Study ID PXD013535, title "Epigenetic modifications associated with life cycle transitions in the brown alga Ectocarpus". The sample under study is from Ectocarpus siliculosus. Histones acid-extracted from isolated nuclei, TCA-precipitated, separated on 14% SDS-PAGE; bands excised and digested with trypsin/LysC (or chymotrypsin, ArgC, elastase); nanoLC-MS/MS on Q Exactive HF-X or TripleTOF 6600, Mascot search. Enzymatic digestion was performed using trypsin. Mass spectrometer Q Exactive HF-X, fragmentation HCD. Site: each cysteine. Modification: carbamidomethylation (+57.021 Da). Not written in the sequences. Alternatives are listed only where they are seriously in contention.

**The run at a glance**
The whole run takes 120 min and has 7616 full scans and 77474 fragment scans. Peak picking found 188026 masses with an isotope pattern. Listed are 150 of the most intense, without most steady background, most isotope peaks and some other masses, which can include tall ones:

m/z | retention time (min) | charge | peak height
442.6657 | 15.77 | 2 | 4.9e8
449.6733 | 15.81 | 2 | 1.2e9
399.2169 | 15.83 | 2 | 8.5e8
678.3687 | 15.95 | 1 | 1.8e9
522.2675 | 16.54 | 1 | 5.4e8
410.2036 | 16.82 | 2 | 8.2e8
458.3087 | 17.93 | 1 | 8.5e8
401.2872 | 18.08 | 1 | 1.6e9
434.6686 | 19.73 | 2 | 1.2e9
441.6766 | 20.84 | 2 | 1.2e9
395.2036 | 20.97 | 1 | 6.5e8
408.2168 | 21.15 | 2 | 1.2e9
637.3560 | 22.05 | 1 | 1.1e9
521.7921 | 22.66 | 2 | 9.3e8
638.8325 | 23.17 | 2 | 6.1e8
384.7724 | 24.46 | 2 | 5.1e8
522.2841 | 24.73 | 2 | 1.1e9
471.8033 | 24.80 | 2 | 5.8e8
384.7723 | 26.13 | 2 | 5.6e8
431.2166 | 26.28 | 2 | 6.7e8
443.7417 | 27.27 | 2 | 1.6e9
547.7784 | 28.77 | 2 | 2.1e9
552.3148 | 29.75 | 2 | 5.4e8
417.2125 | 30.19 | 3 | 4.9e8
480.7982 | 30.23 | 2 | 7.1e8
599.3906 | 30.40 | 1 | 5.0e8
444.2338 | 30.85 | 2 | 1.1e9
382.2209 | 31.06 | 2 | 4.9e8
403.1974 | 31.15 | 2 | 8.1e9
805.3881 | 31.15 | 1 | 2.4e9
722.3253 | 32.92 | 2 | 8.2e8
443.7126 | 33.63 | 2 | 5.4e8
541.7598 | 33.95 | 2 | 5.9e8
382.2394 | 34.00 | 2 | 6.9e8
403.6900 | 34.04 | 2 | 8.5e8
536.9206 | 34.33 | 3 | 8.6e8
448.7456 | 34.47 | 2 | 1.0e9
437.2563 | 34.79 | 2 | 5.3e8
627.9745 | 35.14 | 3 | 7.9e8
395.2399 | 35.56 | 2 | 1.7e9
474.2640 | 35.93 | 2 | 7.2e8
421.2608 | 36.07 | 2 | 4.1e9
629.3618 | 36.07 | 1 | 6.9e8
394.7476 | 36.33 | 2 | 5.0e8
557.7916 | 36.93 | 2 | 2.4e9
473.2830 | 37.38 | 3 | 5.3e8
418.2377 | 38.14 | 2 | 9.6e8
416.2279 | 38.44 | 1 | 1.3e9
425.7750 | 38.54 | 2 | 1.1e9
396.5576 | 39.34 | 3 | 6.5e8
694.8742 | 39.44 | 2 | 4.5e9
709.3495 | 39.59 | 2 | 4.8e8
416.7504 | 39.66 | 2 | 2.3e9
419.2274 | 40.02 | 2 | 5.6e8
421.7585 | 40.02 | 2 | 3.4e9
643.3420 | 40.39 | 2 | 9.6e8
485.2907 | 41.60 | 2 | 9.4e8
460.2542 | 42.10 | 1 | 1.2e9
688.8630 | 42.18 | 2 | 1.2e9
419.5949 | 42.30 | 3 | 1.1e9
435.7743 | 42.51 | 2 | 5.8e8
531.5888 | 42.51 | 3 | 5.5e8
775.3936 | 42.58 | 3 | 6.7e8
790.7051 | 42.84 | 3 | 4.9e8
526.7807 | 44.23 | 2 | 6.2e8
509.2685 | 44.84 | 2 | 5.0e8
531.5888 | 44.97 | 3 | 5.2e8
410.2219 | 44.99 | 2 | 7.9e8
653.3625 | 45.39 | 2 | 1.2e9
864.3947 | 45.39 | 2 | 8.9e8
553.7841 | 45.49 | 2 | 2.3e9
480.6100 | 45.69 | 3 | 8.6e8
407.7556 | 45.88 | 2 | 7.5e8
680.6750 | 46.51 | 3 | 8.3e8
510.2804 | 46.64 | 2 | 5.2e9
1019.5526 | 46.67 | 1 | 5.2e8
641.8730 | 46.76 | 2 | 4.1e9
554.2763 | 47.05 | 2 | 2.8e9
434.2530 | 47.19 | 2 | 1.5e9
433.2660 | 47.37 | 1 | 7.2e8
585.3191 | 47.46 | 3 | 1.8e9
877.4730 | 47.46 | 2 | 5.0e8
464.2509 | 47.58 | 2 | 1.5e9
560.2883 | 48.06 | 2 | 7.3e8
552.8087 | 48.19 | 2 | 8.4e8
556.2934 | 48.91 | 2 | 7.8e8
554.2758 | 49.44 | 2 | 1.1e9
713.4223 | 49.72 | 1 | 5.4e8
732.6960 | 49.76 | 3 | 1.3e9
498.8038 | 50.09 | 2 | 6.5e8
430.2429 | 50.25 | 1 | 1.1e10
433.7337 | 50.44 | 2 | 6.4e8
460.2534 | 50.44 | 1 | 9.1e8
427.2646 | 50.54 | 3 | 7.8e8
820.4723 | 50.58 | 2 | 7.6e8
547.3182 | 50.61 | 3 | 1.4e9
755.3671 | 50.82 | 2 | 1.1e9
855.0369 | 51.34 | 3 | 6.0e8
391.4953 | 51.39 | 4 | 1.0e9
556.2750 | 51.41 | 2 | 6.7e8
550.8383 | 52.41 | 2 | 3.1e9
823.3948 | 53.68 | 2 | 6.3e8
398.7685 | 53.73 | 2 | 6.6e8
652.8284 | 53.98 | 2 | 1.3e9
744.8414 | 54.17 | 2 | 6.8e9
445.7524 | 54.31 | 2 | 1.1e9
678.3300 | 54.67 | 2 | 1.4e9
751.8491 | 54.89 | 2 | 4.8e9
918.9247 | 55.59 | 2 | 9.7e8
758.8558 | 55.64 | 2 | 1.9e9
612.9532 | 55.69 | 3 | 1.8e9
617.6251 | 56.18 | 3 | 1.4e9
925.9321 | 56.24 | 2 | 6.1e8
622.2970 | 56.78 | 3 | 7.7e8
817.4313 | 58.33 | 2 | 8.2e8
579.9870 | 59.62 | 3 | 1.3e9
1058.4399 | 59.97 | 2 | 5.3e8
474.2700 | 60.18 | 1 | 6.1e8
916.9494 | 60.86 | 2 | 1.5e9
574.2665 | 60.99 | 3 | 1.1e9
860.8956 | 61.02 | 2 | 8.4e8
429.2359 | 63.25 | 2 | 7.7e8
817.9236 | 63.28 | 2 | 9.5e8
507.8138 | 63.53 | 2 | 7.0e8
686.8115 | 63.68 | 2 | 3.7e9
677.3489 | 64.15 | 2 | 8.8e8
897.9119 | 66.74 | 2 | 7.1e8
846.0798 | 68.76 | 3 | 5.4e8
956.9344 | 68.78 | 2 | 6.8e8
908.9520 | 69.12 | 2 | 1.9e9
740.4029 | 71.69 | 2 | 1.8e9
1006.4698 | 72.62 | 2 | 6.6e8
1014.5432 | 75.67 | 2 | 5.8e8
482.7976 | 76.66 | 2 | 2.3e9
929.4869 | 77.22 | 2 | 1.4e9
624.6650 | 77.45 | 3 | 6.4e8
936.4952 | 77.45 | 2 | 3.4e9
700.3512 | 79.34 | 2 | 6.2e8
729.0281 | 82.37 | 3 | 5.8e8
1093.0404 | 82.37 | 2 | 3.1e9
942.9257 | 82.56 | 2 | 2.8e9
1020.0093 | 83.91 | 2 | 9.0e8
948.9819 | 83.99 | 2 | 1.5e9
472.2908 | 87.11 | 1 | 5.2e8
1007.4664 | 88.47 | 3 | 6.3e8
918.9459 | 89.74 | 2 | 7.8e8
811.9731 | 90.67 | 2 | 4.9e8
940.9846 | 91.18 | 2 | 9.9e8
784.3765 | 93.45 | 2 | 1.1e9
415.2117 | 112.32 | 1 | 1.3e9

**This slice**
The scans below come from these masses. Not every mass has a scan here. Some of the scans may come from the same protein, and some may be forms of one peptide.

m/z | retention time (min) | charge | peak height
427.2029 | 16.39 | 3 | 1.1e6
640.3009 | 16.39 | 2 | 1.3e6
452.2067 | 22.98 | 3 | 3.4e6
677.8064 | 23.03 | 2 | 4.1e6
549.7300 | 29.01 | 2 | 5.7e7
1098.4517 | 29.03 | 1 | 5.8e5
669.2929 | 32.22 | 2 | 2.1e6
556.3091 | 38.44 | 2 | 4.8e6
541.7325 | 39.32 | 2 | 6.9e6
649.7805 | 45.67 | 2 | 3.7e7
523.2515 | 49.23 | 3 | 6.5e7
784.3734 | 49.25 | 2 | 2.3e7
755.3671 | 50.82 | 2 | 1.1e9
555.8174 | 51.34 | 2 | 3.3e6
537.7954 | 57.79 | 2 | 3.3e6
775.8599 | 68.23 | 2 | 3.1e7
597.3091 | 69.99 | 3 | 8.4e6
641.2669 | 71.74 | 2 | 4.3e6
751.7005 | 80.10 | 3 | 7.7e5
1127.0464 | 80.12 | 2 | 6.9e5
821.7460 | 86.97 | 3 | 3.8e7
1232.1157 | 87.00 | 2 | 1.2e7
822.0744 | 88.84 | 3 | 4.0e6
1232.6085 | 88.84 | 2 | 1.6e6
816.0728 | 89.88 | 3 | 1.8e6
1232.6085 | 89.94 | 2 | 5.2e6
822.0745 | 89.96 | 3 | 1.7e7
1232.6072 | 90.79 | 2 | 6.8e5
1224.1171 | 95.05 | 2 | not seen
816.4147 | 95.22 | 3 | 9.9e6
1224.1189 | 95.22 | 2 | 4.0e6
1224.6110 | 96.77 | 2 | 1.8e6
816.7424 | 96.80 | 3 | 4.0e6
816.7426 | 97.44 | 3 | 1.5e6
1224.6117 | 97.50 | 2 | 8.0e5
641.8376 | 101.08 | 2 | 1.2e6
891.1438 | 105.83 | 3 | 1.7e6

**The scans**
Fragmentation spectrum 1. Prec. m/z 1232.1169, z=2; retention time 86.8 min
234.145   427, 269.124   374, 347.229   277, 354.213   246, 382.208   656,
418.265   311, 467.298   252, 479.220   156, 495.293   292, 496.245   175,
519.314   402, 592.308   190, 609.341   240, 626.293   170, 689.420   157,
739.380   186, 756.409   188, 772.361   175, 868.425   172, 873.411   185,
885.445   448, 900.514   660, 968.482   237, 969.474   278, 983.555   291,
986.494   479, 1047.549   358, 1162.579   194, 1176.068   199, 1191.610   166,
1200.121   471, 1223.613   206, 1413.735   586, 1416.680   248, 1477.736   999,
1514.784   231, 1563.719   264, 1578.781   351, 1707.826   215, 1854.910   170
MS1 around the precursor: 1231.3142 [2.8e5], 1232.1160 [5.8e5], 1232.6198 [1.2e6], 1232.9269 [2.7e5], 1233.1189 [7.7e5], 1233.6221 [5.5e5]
Proposed sequence: LPGNLNFETPFADM(+15.99)PNGLTAISK
Estimated probability: 0.99
Fragment ions: 1477.736 -> y14, 900.514 -> y9, 382.208 -> b4, 1413.735 -> y14-CH4SO, 986.494 -> b9, 1200.121 -> precursor-CH4SO^2, 885.445 -> b8, 234.145 -> y2, 519.314 -> y5, 269.124 -> int. PGN, 1047.549 -> y10, 1578.781 -> y15, 418.265 -> y4, 495.293 -> b5, 983.555 -> y10-CH4SO, 969.474 -> b9-NH3, 347.229 -> y3, 1563.719 -> b14, 467.298 -> a5, 1416.680 -> b13, 354.213 -> a4, 609.341 -> b6, 968.482 -> b9-H2O, 1514.784 -> y15-CH4SO, 1707.826 -> y16, 1223.613 -> precursor-NH3^2, 1162.579 -> y11, 592.308 -> b6-NH3, 756.409 -> b7, 868.425 -> b8-NH3, 1854.910 -> y17, 689.420 -> y7

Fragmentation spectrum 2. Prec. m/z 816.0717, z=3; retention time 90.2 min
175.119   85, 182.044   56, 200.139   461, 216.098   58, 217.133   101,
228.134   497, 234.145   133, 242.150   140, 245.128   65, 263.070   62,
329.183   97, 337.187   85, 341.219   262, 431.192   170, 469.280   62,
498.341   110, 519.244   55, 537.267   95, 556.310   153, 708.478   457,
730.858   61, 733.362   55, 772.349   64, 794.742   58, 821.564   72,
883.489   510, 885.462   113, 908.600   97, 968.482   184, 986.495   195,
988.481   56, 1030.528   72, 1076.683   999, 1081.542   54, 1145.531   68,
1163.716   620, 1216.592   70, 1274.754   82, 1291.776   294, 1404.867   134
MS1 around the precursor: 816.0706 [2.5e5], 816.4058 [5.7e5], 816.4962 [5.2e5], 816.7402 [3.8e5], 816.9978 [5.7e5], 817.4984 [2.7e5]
Proposed sequence: LPGNLNFETPFADM(+15.99)PN(-17.03)GLTAISK
Estimated probability: 0.35
Other possibilities: none of these, probability 0.65
Fragment ions: 883.489 -> y9, 986.495 -> b9, 968.482 -> b9-H2O, 234.145 -> y2, 1030.528 -> y10, 1216.592 -> y12, 730.858 -> y14^2, 794.742 -> precursor-CH4SO^3

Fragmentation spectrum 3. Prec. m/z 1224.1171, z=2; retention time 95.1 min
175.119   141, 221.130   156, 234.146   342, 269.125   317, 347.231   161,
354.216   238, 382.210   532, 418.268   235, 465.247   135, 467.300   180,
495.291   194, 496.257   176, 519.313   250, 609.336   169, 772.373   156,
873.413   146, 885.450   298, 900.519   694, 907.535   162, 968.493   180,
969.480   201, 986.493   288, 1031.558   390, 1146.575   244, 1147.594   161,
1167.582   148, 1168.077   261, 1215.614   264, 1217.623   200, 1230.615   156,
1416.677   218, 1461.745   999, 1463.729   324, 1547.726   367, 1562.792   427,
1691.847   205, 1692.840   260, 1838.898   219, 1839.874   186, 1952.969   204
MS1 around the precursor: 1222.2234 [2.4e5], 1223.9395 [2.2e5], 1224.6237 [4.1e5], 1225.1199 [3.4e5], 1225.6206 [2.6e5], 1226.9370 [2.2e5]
Compared with scan 1, this peptide measures about 16.00 Da lighter. Recurring here: scan 1's b8, b9, b13, y2, y3, y4, y5 and y9. Moved by the same mass: that scan's b14 to 1547.726, y10 to 1031.558, y11 to 1146.575, y14 to 1461.745, y15 to 1562.792.
Proposed sequence: LPGNLNFETPFADMPNGLTAISK
Estimated probability: 0.99
Fragment ions: 1461.745 -> y14, 900.519 -> y9, 382.210 -> b4, 1562.792 -> y15, 1031.558 -> y10, 1547.726 -> b14, 234.146 -> y2, 269.125 -> int. PGN, 885.450 -> b8, 986.493 -> b9, 1215.614 -> precursor-NH3^2, 1168.077 -> y22^2 M+1, 1692.840 -> y16 M+1, 519.313 -> y5, 1146.575 -> y11, 354.216 -> a4, 418.268 -> y4, 1838.898 -> y17, 1416.677 -> b13, 1691.847 -> y16, 1952.969 -> y18, 969.480 -> b9-NH3, 1217.623 -> y12, 495.291 -> b5, 968.493 -> b9-H2O, 467.300 -> a5, 496.257 -> int. PGNLN, 609.336 -> b6, 347.231 -> y3, 1230.615 -> b11, 1167.582 -> y22^2

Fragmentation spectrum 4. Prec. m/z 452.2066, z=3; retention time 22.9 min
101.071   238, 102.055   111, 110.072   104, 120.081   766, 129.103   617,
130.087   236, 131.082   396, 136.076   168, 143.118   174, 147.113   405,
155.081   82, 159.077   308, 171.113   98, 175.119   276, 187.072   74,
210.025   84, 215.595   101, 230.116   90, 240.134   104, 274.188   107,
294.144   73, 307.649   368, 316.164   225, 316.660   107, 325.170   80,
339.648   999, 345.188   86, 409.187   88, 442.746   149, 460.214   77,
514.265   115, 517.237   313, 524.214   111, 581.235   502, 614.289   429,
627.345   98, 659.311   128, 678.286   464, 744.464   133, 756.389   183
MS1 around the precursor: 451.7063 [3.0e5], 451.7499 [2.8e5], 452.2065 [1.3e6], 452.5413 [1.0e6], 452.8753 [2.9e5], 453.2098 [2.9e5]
Proposed sequence: QKEGSFPGDM(+15.99)SR
Estimated probability: 0.90
Fragment ions: 339.648 -> y6^2, 120.081 -> b2-H2O^2, 581.235 -> y5, 678.286 -> y6, 614.289 -> y6-CH4SO, 307.649 -> y6-CH4SO^2, 517.237 -> y5-CH4SO, 175.119 -> y1, 101.071 -> a1, 659.311 -> b6-H2O, 524.214 -> y4, 102.055 -> E immonium, 240.134 -> b2-NH3, 409.187 -> y3, 345.188 -> y3-CH4SO, 460.214 -> y4-CH4SO

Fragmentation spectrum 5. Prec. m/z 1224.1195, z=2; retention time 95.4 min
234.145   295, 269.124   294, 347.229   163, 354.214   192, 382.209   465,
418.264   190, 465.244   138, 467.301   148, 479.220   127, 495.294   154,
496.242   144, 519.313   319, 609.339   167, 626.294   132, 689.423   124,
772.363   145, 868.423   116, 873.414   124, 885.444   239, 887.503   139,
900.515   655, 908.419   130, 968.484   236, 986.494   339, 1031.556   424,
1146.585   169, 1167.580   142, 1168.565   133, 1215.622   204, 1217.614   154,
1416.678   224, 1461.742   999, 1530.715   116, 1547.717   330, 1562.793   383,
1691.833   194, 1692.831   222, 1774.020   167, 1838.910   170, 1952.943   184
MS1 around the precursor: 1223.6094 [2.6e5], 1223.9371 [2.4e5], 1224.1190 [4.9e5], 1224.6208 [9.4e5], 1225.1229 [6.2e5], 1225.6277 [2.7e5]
The same precursor as scan 3 and at about the same time. Recurring here: that scan's y11, y12, y14, y15, y16, y17, y18 and y22^2.
Proposed sequence: LPGNLNFETPFADMPNGLTAISK
Estimated probability: 0.99
Fragment ions: 1461.742 -> y14, 900.515 -> y9, 382.209 -> b4, 1031.556 -> y10, 1562.793 -> y15, 986.494 -> b9, 1547.717 -> b14, 519.313 -> y5, 234.145 -> y2, 269.124 -> int. PGN, 885.444 -> b8, 968.484 -> b9-H2O, 1416.678 -> b13, 1692.831 -> y16 M+1, 1691.833 -> y16, 354.214 -> a4, 418.264 -> y4, 1952.943 -> y18, 1838.910 -> y17, 1146.585 -> y11, 609.339 -> b6, 347.229 -> y3, 495.294 -> b5, 1217.614 -> y12, 467.301 -> a5, 1167.580 -> y22^2, 689.423 -> y7, 868.423 -> b8-NH3

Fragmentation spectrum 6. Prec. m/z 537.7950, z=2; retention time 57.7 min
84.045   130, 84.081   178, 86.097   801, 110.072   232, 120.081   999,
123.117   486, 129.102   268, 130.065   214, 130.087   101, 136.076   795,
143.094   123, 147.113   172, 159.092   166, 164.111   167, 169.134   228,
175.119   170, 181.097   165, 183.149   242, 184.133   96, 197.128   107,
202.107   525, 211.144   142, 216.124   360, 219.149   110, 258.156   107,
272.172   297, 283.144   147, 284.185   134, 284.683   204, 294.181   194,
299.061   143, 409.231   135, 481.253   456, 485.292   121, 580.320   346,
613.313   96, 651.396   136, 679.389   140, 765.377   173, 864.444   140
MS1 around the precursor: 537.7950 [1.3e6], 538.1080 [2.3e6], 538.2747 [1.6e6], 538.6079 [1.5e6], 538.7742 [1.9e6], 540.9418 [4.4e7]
Proposed sequence: LPVDNIEFK
Estimated probability: 0.99
Fragment ions: 120.081 -> F immonium, 86.097 -> L/I immonium, 481.253 -> y8^2, 129.102 -> y1-H2O, 183.149 -> a2, 294.181 -> y2, 84.081 -> K-NH3 immonium, 765.377 -> y6, 147.113 -> y1, 211.144 -> b2, 864.444 -> y7, 84.045 -> E-H2O immonium, 130.087 -> y1-NH3

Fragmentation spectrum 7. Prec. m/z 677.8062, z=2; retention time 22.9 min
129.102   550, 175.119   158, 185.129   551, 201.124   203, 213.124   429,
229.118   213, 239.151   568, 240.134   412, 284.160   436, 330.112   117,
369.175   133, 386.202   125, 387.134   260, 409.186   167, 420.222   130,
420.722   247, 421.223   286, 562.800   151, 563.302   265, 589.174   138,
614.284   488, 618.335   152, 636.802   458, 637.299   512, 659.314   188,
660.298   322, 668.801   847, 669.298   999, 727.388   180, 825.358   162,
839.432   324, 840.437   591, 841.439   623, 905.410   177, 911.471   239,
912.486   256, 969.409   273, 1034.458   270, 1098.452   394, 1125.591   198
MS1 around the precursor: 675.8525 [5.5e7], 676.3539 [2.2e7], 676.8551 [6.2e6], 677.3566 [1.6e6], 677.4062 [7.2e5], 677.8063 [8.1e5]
Proposed sequence: QKEGSFPGDM(+15.99)SR
Estimated probability: 0.90
Fragment ions: 669.298 -> precursor-NH3^2, 668.801 -> precursor-H2O^2, 239.151 -> b2-H2O, 240.134 -> b2-NH3, 1098.452 -> y10, 660.298 -> b6-NH3, 969.409 -> y9, 1034.458 -> y10-CH4SO, 659.314 -> b6-H2O, 905.410 -> y9-CH4SO, 409.186 -> y3, 825.358 -> y7, 175.119 -> y1, 369.175 -> b3-NH3, 386.202 -> b3

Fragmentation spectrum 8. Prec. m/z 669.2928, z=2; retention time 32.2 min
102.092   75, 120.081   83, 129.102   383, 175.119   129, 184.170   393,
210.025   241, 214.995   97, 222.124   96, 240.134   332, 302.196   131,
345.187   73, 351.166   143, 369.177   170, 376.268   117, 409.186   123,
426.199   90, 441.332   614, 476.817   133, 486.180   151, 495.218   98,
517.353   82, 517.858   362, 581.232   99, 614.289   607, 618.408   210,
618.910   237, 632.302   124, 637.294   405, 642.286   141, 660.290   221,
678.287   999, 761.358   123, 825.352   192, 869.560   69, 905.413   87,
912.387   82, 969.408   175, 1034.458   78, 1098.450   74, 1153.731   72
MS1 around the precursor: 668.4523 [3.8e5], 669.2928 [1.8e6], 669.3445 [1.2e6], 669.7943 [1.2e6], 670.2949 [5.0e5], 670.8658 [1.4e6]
Compared with scan 7, this peptide measures about 17.03 Da lighter. Recurring here: scan 7's y1, y3, y7, y9 and y10. Shifted by that mass: scan 7's b3 to 369.177.
Proposed sequence: (-17.03)-QKEGSFPGDM(+15.99)SR
Estimated probability: 0.99
Fragment ions: 678.287 -> y6, 614.289 -> y6-CH4SO, 637.294 -> precursor-CH4SO^2, 240.134 -> b2, 825.352 -> y7, 969.408 -> y9, 369.177 -> b3, 351.166 -> b3-H2O, 642.286 -> b6-H2O, 175.119 -> y1, 409.186 -> y3, 761.358 -> y7-CH4SO, 581.232 -> y5, 495.218 -> b5-H2O, 222.124 -> b2-H2O, 426.199 -> b4, 905.413 -> y9-CH4SO, 120.081 -> F immonium, 912.387 -> y8, 1034.458 -> y10-CH4SO, 1098.450 -> y10, 345.187 -> y3-CH4SO

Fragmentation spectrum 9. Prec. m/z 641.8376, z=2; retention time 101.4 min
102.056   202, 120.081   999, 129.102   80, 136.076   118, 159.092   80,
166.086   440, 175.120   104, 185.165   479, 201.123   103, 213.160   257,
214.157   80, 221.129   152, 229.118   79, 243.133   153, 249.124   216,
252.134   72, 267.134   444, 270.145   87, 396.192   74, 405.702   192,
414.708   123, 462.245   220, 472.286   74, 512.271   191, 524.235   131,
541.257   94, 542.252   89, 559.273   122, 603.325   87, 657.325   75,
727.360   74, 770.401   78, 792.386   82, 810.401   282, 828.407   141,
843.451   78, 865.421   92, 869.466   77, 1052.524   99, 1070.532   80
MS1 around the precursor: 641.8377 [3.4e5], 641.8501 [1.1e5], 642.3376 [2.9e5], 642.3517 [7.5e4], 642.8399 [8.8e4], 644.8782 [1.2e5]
Proposed sequence: IVGDTIGNVFTF
Estimated probability: 0.90
Fragment ions: 120.081 -> F immonium, 185.165 -> a2, 267.134 -> y2, 166.086 -> y1, 213.160 -> b2, 249.124 -> y2-H2O, 1052.524 -> y10-H2O, 1070.532 -> y10, 770.401 -> b8, 869.466 -> b9, 396.192 -> y3-H2O

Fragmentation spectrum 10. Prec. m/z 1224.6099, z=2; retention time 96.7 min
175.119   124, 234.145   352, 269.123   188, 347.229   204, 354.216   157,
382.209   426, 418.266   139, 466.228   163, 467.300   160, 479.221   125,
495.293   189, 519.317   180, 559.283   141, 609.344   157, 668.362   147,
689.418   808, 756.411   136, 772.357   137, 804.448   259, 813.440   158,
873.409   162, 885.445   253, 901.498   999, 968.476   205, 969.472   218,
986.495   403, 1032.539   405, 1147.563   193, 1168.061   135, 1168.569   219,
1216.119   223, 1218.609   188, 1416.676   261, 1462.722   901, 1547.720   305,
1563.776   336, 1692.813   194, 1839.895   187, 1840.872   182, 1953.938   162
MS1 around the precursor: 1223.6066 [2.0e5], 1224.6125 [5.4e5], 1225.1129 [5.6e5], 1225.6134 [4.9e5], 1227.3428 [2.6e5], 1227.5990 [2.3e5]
Against scan 5, the neutral mass is about 0.98 Da heavier. Recurring here: scan 5's b9, b13, b14, y2, y3, y4, y5 and y7. Moved by the same mass: that scan's y9 to 901.498, y10 to 1032.539, y11 to 1147.563, y12 to 1218.609, y14 to 1462.722.
Proposed sequence: LPGNLNFETPFADMPN(+0.98)GLTAISK
Estimated probability: 0.99
Fragment ions: 901.498 -> y9, 1462.722 -> y14, 689.418 -> y7, 382.209 -> b4, 1032.539 -> y10, 986.495 -> b9, 234.145 -> y2, 1563.776 -> y15, 1547.720 -> b14, 1416.676 -> b13, 804.448 -> y8, 885.445 -> b8, 1168.569 -> y22^2 M+1, 969.472 -> b9-NH3, 968.476 -> b9-H2O, 347.229 -> y3, 1692.813 -> y16, 1147.563 -> y11, 495.293 -> b5, 1218.609 -> y12, 269.123 -> int. PGN, 1839.895 -> y17, 519.317 -> y5, 1953.938 -> y18, 467.300 -> a5, 354.216 -> a4, 418.266 -> y4, 756.411 -> b7, 1168.061 -> y22^2

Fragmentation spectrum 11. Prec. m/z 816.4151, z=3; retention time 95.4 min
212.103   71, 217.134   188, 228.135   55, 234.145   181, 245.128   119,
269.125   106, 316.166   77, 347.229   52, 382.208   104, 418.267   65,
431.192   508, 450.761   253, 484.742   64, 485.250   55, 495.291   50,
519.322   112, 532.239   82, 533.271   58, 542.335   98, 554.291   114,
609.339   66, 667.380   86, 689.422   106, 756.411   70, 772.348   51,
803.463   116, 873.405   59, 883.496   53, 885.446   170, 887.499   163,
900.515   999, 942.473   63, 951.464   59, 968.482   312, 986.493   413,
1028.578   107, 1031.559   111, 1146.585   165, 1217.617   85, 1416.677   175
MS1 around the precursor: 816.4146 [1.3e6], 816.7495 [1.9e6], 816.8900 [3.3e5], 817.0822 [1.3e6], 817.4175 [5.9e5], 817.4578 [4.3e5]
Same neutral mass as scan 5, at another charge and at about the same time. The peaks in common include that scan's y2, y3, y4, y7, y9, y10, y11 and y12.
Proposed sequence: LPGNLNFETPFADMPNGLTAISK
Estimated probability: 0.99
Fragment ions: 900.515 -> y9, 431.192 -> int. PFAD, 986.493 -> b9, 968.482 -> b9-H2O, 450.761 -> y9^2, 217.134 -> int. PF-CO, 234.145 -> y2, 1416.677 -> b13, 885.446 -> b8, 1146.585 -> y11, 245.128 -> int. PF, 803.463 -> y8, 554.291 -> int. PNGLTA, 1031.559 -> y10, 269.125 -> int. PGN, 689.422 -> y7, 382.208 -> b4, 1217.617 -> y12, 316.166 -> int. PFA, 212.103 -> int. PN, 756.411 -> b7, 609.339 -> b6, 418.267 -> y4, 228.135 -> int. NL, 883.496 -> y9-NH3, 347.229 -> y3, 495.291 -> b5

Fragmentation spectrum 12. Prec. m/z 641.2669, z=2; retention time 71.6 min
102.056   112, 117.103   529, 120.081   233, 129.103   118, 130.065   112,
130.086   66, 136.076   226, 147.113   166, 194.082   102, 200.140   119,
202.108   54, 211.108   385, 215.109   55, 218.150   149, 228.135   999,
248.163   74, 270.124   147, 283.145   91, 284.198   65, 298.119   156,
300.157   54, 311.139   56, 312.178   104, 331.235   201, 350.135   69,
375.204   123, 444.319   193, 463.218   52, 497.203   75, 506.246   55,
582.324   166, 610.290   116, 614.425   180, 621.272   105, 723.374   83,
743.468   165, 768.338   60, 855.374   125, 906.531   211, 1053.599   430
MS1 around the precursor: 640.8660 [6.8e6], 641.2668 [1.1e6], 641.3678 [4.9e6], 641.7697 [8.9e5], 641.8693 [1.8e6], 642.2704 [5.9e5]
Proposed sequence: (-17.03)-QWESFDEETK
Estimated probability: 0.99
Fragment ions: 120.081 -> F immonium, 147.113 -> y1, 298.119 -> b2, 270.124 -> a2, 855.374 -> y7, 129.103 -> y1-H2O, 102.056 -> E immonium, 621.272 -> y5, 248.163 -> y2, 130.086 -> y1-NH3, 768.338 -> y6, 311.139 -> y5^2, 506.246 -> y4
Likely co-fragmented peptide: VQFYEGIILAK (2+), giving 218.150 -> y2, 228.135 -> b2, 331.235 -> y3, 375.204 -> b3, 444.319 -> y4, 614.425 -> y6, 743.468 -> y7, 906.531 -> y8, 1053.599 -> y9

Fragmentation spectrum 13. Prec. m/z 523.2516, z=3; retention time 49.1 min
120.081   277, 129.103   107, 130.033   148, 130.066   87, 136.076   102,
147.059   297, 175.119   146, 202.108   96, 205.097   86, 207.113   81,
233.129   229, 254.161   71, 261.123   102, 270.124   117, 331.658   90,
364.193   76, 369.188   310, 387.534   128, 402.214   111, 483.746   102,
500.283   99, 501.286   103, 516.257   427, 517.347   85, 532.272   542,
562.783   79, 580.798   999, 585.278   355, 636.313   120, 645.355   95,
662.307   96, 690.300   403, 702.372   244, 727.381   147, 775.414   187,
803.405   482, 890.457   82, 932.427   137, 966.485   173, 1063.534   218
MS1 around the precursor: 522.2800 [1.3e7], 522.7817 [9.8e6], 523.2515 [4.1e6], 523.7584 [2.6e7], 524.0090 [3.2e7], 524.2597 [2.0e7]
Proposed sequence: QWESFDEETKLR
Estimated probability: 0.90
Fragment ions: 120.081 -> F immonium, 175.119 -> y1, 517.347 -> y4, 890.457 -> y7, 562.783 -> y9^2

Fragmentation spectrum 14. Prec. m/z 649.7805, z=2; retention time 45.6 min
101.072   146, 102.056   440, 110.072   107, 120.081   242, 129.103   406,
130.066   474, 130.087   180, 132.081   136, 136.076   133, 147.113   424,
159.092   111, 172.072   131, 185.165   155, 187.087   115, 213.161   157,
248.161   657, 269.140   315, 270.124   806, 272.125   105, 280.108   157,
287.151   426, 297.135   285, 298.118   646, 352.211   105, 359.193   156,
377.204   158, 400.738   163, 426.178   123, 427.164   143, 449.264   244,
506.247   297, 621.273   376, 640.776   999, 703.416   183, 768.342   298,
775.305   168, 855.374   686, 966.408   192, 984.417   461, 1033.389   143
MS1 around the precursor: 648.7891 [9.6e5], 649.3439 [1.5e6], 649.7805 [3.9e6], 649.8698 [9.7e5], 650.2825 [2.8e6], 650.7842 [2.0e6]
Against scan 12, the neutral mass is about 17.03 Da heavier. Recurring here: scan 12's y1, y2, y4, y5, y6 and y7.
Proposed sequence: QWESFDEETK
Estimated probability: 0.99
Fragment ions: 640.776 -> precursor-H2O^2, 855.374 -> y7, 248.161 -> y2, 298.118 -> b2-NH3, 984.417 -> y8, 102.056 -> E immonium, 287.151 -> a2, 147.113 -> y1, 129.103 -> y1-H2O, 621.273 -> y5, 768.342 -> y6, 506.247 -> y4, 297.135 -> b2-H2O, 120.081 -> F immonium, 966.408 -> y8-H2O, 130.087 -> y1-NH3, 775.305 -> b6-H2O, 377.204 -> y3, 359.193 -> y3-H2O, 101.072 -> a1, 427.164 -> b3-NH3, 1033.389 -> b8-H2O, 426.178 -> b3-H2O, 159.092 -> W immonium

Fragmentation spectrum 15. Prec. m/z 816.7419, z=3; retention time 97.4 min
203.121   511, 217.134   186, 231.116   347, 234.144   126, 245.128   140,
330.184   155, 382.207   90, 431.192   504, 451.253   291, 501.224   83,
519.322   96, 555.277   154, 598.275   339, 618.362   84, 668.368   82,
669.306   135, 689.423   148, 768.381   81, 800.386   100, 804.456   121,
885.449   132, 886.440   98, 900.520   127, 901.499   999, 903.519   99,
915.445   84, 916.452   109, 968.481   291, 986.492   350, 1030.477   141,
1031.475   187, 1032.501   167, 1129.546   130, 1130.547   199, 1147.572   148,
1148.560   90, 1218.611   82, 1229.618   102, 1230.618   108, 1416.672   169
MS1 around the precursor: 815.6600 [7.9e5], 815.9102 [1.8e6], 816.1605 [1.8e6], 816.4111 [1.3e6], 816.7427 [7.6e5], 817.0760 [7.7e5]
Same neutral mass as scan 10, in a different charge state. The peaks in common include scan 10's b13, y2, y5, y7, y8, y9, y11 and y12.
Proposed sequence: LPGNLNFETPFADMPN(+0.98)GLTAISK
Estimated probability: 0.98
Fragment ions: 901.499 -> y9, 431.192 -> int. PFAD, 986.492 -> b9, 968.481 -> b9-H2O, 451.253 -> y9^2, 1130.547 -> y11-NH3, 217.134 -> int. PF-CO, 1416.672 -> b13, 555.277 -> int. PN(+0.98)GLTA, 689.423 -> y7, 1147.572 -> y11, 245.128 -> int. PF, 885.449 -> b8, 1129.546 -> y11-H2O, 234.144 -> y2, 804.456 -> y8, 1230.618 -> b11, 519.322 -> y5, 382.207 -> b4, 1218.611 -> y12

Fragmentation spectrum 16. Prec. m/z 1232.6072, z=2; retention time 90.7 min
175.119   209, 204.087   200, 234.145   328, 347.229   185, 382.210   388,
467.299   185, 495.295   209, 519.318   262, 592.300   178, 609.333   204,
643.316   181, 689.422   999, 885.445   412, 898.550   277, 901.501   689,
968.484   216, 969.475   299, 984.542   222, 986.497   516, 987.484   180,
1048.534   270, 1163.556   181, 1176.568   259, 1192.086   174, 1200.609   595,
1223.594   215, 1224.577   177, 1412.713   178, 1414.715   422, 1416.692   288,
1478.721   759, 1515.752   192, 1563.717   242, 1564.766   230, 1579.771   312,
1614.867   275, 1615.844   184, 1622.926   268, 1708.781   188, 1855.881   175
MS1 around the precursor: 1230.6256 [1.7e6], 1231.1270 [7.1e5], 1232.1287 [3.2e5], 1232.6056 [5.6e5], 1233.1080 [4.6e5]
Compared with scan 1, this peptide measures about 0.98 Da heavier. Shared peaks include scan 1's b8, b9, b13, b14, y2, y3, y5 and y7. Shifted by that mass: that scan's y9 to 901.501, y10 to 1048.534, y11 to 1163.556, y14 to 1478.721, y15 to 1579.771.
Proposed sequence: LPGNLNFETPFADM(+15.99)PN(+0.98)GLTAISK
Estimated probability: 0.98
Fragment ions: 689.422 -> y7, 1478.721 -> y14, 901.501 -> y9, 1200.609 -> precursor-CH4SO^2, 986.497 -> b9, 1414.715 -> y14-CH4SO, 885.445 -> b8, 382.210 -> b4, 234.145 -> y2, 1579.771 -> y15, 969.475 -> b9-NH3, 1416.692 -> b13, 1048.534 -> y10, 519.318 -> y5, 1563.717 -> b14, 984.542 -> y10-CH4SO, 968.484 -> b9-H2O, 1223.594 -> precursor-H2O^2, 495.295 -> b5, 609.333 -> b6, 347.229 -> y3, 467.299 -> a5, 1163.556 -> y11, 643.316 -> int. PGNLNF, 1855.881 -> y17

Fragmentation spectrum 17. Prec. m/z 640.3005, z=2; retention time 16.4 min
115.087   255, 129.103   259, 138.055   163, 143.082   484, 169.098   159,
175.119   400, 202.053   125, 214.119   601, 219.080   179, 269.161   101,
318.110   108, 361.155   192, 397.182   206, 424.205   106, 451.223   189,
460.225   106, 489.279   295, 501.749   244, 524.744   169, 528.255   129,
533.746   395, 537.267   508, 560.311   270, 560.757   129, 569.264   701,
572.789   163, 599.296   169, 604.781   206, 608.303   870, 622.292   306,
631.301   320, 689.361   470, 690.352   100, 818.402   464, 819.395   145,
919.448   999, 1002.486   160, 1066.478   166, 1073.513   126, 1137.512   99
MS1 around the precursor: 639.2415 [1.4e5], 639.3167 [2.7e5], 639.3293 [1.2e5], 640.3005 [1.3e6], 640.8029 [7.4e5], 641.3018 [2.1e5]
Proposed sequence: AAAM(+15.99)TEEAGKER
Estimated probability: 0.99
Fragment ions: 919.448 -> y8, 608.303 -> precursor-CH4SO^2, 569.264 -> y10^2, 214.119 -> b3, 537.267 -> y10-CH4SO^2, 143.082 -> b2, 689.361 -> y6, 818.402 -> y7, 175.119 -> y1, 533.746 -> y9^2, 631.301 -> precursor-H2O^2, 489.279 -> y4, 560.311 -> y5, 115.087 -> a2, 501.749 -> y9-CH4SO^2, 604.781 -> y11^2, 361.155 -> b4, 451.223 -> y8-H2O^2, 219.080 -> int. AM(+15.99), 524.744 -> y9-H2O^2, 1066.478 -> y9, 1002.486 -> y9-CH4SO, 560.757 -> y10-NH3^2, 460.225 -> y8^2, 1137.512 -> y10

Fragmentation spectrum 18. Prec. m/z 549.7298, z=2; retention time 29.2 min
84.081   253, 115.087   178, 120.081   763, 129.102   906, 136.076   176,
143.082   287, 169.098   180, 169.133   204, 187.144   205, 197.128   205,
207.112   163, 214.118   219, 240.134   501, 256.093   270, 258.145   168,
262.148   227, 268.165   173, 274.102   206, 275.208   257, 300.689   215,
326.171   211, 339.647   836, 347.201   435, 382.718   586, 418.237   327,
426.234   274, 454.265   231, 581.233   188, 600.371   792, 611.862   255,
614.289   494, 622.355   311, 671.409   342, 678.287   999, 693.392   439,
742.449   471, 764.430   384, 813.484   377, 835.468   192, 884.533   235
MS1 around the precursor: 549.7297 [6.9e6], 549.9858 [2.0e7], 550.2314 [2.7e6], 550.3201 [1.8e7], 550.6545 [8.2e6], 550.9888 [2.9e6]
Against scan 4, this peptide measures about 256.15 Da lighter. Recurring here: scan 4's y5, y6 and y6^2.
Proposed sequence: EGSFPGDM(+15.99)SR
Estimated probability: 0.90
Fragment ions: 678.287 -> y6, 339.647 -> y6^2, 120.081 -> F immonium, 614.289 -> y6-CH4SO, 256.093 -> b3-H2O, 262.148 -> y2, 274.102 -> b3, 581.233 -> y5
Likely co-fragmented peptide: KEPAPVAAAAAAPVEKK (3+), giving 258.145 -> b2, 275.208 -> y2, 426.234 -> b4, 600.371 -> y5, 622.355 -> b6, 671.409 -> y6, 693.392 -> b7, 764.430 -> b8, 813.484 -> y8, 835.468 -> b9

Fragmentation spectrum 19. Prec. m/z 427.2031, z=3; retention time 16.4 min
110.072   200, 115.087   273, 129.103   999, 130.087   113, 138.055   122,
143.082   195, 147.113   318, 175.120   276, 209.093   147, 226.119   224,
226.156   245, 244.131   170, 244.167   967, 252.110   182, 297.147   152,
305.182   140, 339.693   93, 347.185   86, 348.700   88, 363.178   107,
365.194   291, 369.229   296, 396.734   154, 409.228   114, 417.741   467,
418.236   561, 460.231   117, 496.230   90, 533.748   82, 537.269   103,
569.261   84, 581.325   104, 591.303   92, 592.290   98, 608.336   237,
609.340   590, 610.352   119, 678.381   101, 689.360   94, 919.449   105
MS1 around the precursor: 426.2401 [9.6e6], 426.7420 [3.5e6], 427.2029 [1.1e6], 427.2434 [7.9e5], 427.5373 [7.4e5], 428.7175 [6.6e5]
The same neutral mass as scan 17, at another charge and at about the same time. Recurring here: scan 17's b2, y1, y6, y8, y8^2, y9^2 and y10^2.
Proposed sequence: AAAM(+15.99)TEEAGKER
Estimated probability: 0.90
Fragment ions: 175.120 -> y1, 115.087 -> a2, 143.082 -> b2, 460.231 -> y8^2, 919.449 -> y8, 537.269 -> y10-CH4SO^2, 689.360 -> y6, 569.261 -> y10^2, 533.748 -> y9^2

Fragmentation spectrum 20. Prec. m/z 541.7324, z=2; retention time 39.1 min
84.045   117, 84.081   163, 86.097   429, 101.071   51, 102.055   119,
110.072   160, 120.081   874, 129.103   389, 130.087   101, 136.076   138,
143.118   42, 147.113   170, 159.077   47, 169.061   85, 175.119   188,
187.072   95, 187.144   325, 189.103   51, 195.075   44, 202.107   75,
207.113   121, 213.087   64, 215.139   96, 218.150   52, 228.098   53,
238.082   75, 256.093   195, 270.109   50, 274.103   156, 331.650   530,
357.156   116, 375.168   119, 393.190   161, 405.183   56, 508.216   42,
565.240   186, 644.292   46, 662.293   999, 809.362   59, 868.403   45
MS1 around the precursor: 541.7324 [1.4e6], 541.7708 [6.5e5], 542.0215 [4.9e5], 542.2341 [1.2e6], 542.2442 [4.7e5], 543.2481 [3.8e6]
Against scan 18, this peptide measures about 15.99 Da lighter. Shared peaks include that scan's b3. Shifted by that mass, divided by the ion's charge: that scan's y5 to 565.240, y6 to 662.293, y6^2 to 331.650.
Proposed sequence: EGSFPGDMSR
Estimated probability: 0.99
Fragment ions: 662.293 -> y6, 120.081 -> F immonium, 331.650 -> y6^2, 256.093 -> b3-H2O, 175.119 -> y1, 565.240 -> y5, 393.190 -> y3, 274.103 -> b3, 102.055 -> a1, 84.045 -> E-H2O immonium, 187.072 -> b2, 169.061 -> b2-H2O, 809.362 -> y7, 405.183 -> y7^2, 270.109 -> int. PGD, 159.077 -> a2, 508.216 -> y4

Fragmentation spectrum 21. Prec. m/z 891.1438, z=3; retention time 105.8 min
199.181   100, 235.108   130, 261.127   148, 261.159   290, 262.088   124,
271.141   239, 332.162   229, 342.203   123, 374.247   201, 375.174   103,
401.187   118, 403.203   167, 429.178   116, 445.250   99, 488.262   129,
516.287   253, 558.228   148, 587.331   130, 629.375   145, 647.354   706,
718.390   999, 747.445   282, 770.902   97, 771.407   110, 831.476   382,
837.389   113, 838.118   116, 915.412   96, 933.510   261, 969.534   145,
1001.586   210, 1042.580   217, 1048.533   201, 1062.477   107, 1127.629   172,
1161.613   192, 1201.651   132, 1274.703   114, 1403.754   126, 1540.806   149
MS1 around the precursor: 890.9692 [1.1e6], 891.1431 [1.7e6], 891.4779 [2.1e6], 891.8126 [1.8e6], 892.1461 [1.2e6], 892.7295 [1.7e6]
Proposed sequence: AAQM(+15.99)GIFALVIHEILDGEPYIINK
Estimated probability: 0.90
Fragment ions: 261.159 -> y2, 747.445 -> y6, 933.510 -> y8, 271.141 -> b3, 1042.580 -> y18^2, 1048.533 -> y9, 1161.613 -> y10, 1127.629 -> y20^2, 1540.806 -> y13, 1403.754 -> y12, 342.203 -> int. ILD, 1274.703 -> y11, 771.407 -> y13^2 M+1, 770.902 -> y13^2

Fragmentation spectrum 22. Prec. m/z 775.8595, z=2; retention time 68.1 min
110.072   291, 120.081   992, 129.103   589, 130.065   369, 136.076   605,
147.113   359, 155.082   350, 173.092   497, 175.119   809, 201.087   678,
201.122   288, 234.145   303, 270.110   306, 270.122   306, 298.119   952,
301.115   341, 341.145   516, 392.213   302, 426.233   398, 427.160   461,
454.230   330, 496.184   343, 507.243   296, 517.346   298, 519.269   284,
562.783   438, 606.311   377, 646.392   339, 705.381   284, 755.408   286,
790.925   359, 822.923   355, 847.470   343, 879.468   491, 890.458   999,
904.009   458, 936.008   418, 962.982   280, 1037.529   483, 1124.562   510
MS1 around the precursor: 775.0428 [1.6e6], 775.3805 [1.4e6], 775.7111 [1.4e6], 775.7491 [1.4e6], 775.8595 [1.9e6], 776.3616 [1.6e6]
Relative to scan 13, the neutral mass is about 17.03 Da lighter. Shared peaks include that scan's y1, y4, y7 and y9^2.
Proposed sequence: (-17.03)-QWESFDEETKLR
Estimated probability: 0.99
Fragment ions: 890.458 -> y7, 120.081 -> F immonium, 298.119 -> b2, 175.119 -> y1, 1124.562 -> y9, 1037.529 -> y8, 427.160 -> b3, 562.783 -> y9^2, 496.184 -> b4-H2O, 646.392 -> y5, 270.122 -> a2, 517.346 -> y4, 519.269 -> y8^2
Likely co-fragmented peptide: EALMTTVHAMTATQMVVDGTSK (3+), giving 147.113 -> y1, 201.087 -> b2, 234.145 -> y2, 392.213 -> y4, 507.243 -> y5, 606.311 -> y6, 705.381 -> y7

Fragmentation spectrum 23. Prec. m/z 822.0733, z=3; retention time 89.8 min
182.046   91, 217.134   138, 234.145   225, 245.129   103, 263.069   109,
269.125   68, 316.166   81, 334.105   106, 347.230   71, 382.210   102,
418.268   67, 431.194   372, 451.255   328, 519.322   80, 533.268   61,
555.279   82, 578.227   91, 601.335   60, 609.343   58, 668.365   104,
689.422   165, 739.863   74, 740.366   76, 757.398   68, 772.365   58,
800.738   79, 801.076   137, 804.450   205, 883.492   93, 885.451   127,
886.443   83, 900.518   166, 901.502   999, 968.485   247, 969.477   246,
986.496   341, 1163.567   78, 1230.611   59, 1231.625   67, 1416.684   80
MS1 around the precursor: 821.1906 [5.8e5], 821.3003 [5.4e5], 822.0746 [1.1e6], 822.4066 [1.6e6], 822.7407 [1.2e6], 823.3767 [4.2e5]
The same neutral mass as scan 16, at another charge. Recurring here: that scan's b8, b9, b13, y2, y3, y7, y9 and y11.
Proposed sequence: LPGNLNFETPFADM(+15.99)PN(+0.98)GLTAISK
Estimated probability: 0.99
Fragment ions: 901.502 -> y9, 431.194 -> int. PFAD, 986.496 -> b9, 451.255 -> y9^2, 968.485 -> b9-H2O, 969.477 -> b9-NH3, 234.145 -> y2, 804.450 -> y8, 689.422 -> y7, 217.134 -> int. PF-CO, 885.451 -> b8, 263.069 -> int. DM(+15.99), 334.105 -> int. ADM(+15.99), 245.129 -> int. PF, 382.210 -> b4, 883.492 -> y9-H2O, 578.227 -> int. PFADM(+15.99), 555.279 -> int. PN(+0.98)GLTA, 316.166 -> int. PFA, 1416.684 -> b13, 1163.567 -> y11, 740.366 -> y14^2 M+1, 739.863 -> y14^2, 347.230 -> y3, 269.125 -> int. PGN, 1231.625 -> b11 M+1, 418.268 -> y4, 1230.611 -> b11, 609.343 -> b6

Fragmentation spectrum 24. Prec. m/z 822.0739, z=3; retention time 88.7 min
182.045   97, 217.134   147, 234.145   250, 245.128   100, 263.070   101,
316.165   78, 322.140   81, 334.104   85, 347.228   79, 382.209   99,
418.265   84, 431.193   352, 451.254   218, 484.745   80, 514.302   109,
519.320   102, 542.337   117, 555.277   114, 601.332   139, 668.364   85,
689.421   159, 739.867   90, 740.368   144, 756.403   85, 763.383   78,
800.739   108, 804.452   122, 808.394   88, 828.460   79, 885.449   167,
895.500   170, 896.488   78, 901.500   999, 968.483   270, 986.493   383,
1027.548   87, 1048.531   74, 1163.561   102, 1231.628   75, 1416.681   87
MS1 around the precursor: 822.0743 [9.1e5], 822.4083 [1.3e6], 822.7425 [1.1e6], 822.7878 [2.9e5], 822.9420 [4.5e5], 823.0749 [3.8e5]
Same neutral mass as scan 16, in a different charge state, but 2 min earlier. The peaks in common include scan 16's b13, y2, y3, y5, y7, y9, y10 and y11.
Proposed sequence: LPGNLNFETPFADM(+15.99)PN(+0.98)GLTAISK
Estimated probability: 0.99
Fragment ions: 901.500 -> y9, 986.493 -> b9, 431.193 -> int. PFAD, 968.483 -> b9-H2O, 234.145 -> y2, 451.254 -> y9^2, 885.449 -> b8, 689.421 -> y7, 217.134 -> int. PF-CO, 740.368 -> y14^2 M+1, 804.452 -> y8, 555.277 -> int. PN(+0.98)GLTA, 800.739 -> precursor-CH4SO^3, 1163.561 -> y11, 519.320 -> y5, 263.070 -> int. DM(+15.99), 245.128 -> int. PF, 382.209 -> b4, 739.867 -> y14^2, 1416.681 -> b13, 756.403 -> b7, 418.265 -> y4, 347.228 -> y3, 316.165 -> int. PFA, 1048.531 -> y10

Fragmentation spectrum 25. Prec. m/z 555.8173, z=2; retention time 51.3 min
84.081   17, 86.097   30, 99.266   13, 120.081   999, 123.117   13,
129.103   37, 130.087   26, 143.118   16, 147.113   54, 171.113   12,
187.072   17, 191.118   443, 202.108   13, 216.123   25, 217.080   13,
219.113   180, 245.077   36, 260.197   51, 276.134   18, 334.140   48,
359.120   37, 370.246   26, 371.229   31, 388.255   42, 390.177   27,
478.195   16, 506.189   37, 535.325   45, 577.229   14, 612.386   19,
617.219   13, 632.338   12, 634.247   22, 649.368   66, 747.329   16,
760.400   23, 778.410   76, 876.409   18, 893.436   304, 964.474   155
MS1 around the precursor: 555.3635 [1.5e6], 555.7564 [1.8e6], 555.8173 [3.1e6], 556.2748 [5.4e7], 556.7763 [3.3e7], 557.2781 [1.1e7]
Proposed sequence: VADNVNLPLR
Estimated probability: 0.60
Other possibilities: none of these, probability 0.40
Fragment ions: 86.097 -> L/I immonium, 612.386 -> y5, 143.118 -> a2, 171.113 -> b2
Likely co-fragmented peptide: FADENFQLK (2+), giving 147.113 -> y1, 219.113 -> b2, 260.197 -> y2, 334.140 -> b3, 388.255 -> y3, 535.325 -> y4, 577.229 -> b5, 649.368 -> y5, 778.410 -> y6, 893.436 -> y7, 964.474 -> y8

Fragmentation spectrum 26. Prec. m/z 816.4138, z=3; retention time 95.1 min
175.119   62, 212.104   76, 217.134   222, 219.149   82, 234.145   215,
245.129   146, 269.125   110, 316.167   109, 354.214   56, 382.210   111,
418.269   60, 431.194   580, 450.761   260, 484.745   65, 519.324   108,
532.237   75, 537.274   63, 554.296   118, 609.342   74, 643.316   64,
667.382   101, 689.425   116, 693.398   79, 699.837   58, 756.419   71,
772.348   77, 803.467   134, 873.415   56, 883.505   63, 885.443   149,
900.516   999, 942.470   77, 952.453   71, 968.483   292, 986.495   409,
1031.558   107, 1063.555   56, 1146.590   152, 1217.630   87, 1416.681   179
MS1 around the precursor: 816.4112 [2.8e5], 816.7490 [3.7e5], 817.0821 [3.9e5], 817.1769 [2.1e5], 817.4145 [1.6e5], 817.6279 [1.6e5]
The same neutral mass as scan 3, at another charge and at about the same time. The peaks in common include that scan's b9, b13, y2, y4, y9, y10, y11 and y12.
Proposed sequence: LPGNLNFETPFADMPNGLTAISK
Estimated probability: 0.99
Fragment ions: 900.516 -> y9, 431.194 -> int. PFAD, 986.495 -> b9, 968.483 -> b9-H2O, 450.761 -> y9^2, 217.134 -> int. PF-CO, 234.145 -> y2, 1416.681 -> b13, 1146.590 -> y11, 885.443 -> b8, 245.129 -> int. PF, 803.467 -> y8, 554.296 -> int. PNGLTA, 689.425 -> y7, 382.210 -> b4, 269.125 -> int. PGN, 316.167 -> int. PFA, 1031.558 -> y10, 1217.630 -> y12, 212.104 -> int. PN, 609.342 -> b6, 756.419 -> b7, 883.505 -> y9-NH3, 418.269 -> y4, 354.214 -> a4

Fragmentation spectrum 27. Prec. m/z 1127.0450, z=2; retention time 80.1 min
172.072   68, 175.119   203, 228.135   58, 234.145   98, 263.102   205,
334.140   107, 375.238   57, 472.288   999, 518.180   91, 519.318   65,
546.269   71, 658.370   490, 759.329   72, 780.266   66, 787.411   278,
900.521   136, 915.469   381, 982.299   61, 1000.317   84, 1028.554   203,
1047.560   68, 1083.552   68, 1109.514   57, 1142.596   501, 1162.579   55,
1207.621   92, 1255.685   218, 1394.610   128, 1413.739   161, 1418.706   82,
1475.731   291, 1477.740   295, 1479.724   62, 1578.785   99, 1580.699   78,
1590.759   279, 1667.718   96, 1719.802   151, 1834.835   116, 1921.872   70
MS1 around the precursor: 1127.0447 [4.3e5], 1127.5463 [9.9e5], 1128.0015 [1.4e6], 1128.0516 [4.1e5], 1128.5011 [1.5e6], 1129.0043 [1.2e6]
Relative to scan 1, this peptide measures about 210.14 Da lighter. The peaks in common include scan 1's y2, y5, y9, y10, y11, y14 and y15. Moved by the same mass: scan 1's b7 to 546.269 (b5 here).
Proposed sequence: GNLNFETPFADM(+15.99)PNGLTAISK
Estimated probability: 0.90
Fragment ions: 1477.740 -> y14, 1413.739 -> y14-CH4SO, 900.521 -> y9, 1578.785 -> y15, 234.145 -> y2, 759.329 -> b7-NH3, 546.269 -> b5, 172.072 -> b2, 1047.560 -> y10, 519.318 -> y5, 1162.579 -> y11

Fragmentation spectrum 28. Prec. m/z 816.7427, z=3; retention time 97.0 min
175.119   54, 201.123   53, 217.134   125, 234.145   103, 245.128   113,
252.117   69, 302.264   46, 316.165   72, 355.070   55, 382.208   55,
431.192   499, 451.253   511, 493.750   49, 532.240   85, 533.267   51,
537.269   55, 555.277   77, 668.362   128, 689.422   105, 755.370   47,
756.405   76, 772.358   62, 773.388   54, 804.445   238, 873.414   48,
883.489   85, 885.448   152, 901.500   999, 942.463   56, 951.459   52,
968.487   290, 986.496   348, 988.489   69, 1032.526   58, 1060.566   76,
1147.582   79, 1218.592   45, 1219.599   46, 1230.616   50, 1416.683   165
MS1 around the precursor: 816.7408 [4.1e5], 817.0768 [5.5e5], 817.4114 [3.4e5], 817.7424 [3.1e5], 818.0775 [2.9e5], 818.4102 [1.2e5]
The same neutral mass as scan 10, at another charge and at about the same time. The peaks in common include that scan's b7, b8, b9, b13, y2, y7, y8 and y9.
Proposed sequence: LPGNLNFETPFADMPN(+0.98)GLTAISK
Estimated probability: 0.98
Fragment ions: 901.500 -> y9, 451.253 -> y9^2, 431.192 -> int. PFAD, 986.496 -> b9, 968.487 -> b9-H2O, 804.445 -> y8, 1416.683 -> b13, 885.448 -> b8, 217.134 -> int. PF-CO, 245.128 -> int. PF, 689.422 -> y7, 234.145 -> y2, 883.489 -> y9-H2O, 555.277 -> int. PN(+0.98)GLTA, 756.405 -> b7, 316.165 -> int. PFA, 382.208 -> b4, 773.388 -> y15-H2O^2, 201.123 -> y4-NH3^2, 1230.616 -> b11

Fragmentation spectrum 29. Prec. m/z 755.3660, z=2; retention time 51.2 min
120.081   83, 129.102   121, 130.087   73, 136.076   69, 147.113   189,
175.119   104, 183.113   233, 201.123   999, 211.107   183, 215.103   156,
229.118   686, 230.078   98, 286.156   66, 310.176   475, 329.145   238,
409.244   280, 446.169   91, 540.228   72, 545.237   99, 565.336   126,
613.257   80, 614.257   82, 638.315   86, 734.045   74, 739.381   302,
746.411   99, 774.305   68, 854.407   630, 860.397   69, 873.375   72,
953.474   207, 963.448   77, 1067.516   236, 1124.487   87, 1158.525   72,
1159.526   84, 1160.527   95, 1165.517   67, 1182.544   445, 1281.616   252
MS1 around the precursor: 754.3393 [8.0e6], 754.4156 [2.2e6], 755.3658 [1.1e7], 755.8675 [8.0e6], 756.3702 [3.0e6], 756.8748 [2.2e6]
Proposed sequence: unknown

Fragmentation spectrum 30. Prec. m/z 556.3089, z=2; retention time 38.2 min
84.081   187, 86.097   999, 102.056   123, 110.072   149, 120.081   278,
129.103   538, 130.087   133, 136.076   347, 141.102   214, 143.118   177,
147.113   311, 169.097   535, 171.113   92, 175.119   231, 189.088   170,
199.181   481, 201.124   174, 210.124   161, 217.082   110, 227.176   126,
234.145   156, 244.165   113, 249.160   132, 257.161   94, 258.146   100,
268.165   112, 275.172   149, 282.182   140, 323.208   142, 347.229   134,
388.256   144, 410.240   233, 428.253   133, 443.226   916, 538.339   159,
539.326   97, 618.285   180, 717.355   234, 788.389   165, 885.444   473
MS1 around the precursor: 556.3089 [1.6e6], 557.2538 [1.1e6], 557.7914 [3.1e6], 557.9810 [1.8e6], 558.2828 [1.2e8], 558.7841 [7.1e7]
Proposed sequence: IIPAVQEEGR
Estimated probability: 0.99
Fragment ions: 86.097 -> L/I immonium, 443.226 -> y8^2, 199.181 -> a2, 885.444 -> y8, 717.355 -> y6, 175.119 -> y1, 618.285 -> y5, 788.389 -> y7, 282.182 -> int. IPA, 227.176 -> b2, 102.056 -> E immonium, 268.165 -> int. PAV

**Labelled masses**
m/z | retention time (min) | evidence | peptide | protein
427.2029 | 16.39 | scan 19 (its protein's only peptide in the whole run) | AAAM(+15.99)TEEAGKER | HTH La-type RNA-binding domain-containing protein (D7FHU3) (rests on one peptide)
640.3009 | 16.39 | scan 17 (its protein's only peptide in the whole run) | AAAM(+15.99)TEEAGKER | HTH La-type RNA-binding domain-containing protein (D7FHU3) (rests on one peptide)
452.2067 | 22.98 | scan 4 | QKEGSFPGDM(+15.99)SR | LHC
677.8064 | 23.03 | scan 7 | QKEGSFPGDM(+15.99)SR | LHC
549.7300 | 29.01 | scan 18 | EGSFPGDM(+15.99)SR | LHC
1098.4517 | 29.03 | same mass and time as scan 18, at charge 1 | EGSFPGDM(+15.99)SR | LHC
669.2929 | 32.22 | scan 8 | (-17.03)-QKEGSFPGDM(+15.99)SR | LHC
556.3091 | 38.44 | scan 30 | IIPAVQEEGR | APM2
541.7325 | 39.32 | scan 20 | EGSFPGDMSR | LHC
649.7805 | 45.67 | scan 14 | QWESFDEETK | LHC
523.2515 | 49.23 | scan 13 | QWESFDEETKLR | LHC
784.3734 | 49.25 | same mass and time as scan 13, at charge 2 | QWESFDEETKLR | LHC
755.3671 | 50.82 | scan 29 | no label | -
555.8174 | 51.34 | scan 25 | VADNVNLPLR (uncertain) | APM2, if the peptide is right
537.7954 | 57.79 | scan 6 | LPVDNIEFK | NUOI
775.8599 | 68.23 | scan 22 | (-17.03)-QWESFDEETKLR | LHC
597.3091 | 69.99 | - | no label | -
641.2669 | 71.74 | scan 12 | (-17.03)-QWESFDEETK | LHC
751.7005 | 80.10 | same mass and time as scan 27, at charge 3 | GNLNFETPFADM(+15.99)PNGLTAISK | LHC
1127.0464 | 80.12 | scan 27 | GNLNFETPFADM(+15.99)PNGLTAISK | LHC
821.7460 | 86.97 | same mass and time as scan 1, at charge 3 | LPGNLNFETPFADM(+15.99)PNGLTAISK | LHC
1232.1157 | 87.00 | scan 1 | LPGNLNFETPFADM(+15.99)PNGLTAISK | LHC
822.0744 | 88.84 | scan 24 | LPGNLNFETPFADM(+15.99)PN(+0.98)GLTAISK | LHC
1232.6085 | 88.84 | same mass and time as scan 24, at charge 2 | LPGNLNFETPFADM(+15.99)PN(+0.98)GLTAISK | LHC
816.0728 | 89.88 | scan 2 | LPGNLNFETPFADM(+15.99)PN(-17.03)GLTAISK (only a guess) | LHC, if the peptide is right
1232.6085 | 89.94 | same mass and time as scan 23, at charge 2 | LPGNLNFETPFADM(+15.99)PN(+0.98)GLTAISK | LHC
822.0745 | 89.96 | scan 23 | LPGNLNFETPFADM(+15.99)PN(+0.98)GLTAISK | LHC
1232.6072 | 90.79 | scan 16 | LPGNLNFETPFADM(+15.99)PN(+0.98)GLTAISK | LHC
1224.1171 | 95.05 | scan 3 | LPGNLNFETPFADMPNGLTAISK | LHC
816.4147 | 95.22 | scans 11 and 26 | LPGNLNFETPFADMPNGLTAISK | LHC
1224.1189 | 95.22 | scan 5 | LPGNLNFETPFADMPNGLTAISK | LHC
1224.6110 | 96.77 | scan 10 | LPGNLNFETPFADMPN(+0.98)GLTAISK | LHC
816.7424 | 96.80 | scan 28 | LPGNLNFETPFADMPN(+0.98)GLTAISK | LHC
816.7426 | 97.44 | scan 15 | LPGNLNFETPFADMPN(+0.98)GLTAISK | LHC
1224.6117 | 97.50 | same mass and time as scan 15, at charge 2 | LPGNLNFETPFADMPN(+0.98)GLTAISK | LHC
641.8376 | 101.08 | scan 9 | IVGDTIGNVFTF | LHC
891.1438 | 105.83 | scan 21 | AAQM(+15.99)GIFALVIHEILDGEPYIINK | LHC

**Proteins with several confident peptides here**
- Scans 1, 3, 4, 5, 7, 8, 9, 10, 11, 12, 13, 14, 15, 16, 18, 20, 21, 22, 23, 24, 26, 27 and 28: 8 peptides of Chlorophyll binding protein (LHC, D7FKU4). These scans cover residues 99-121, 144-155, 162-173 and 184-219 of its 219 residues. Scan 2 may belong here too.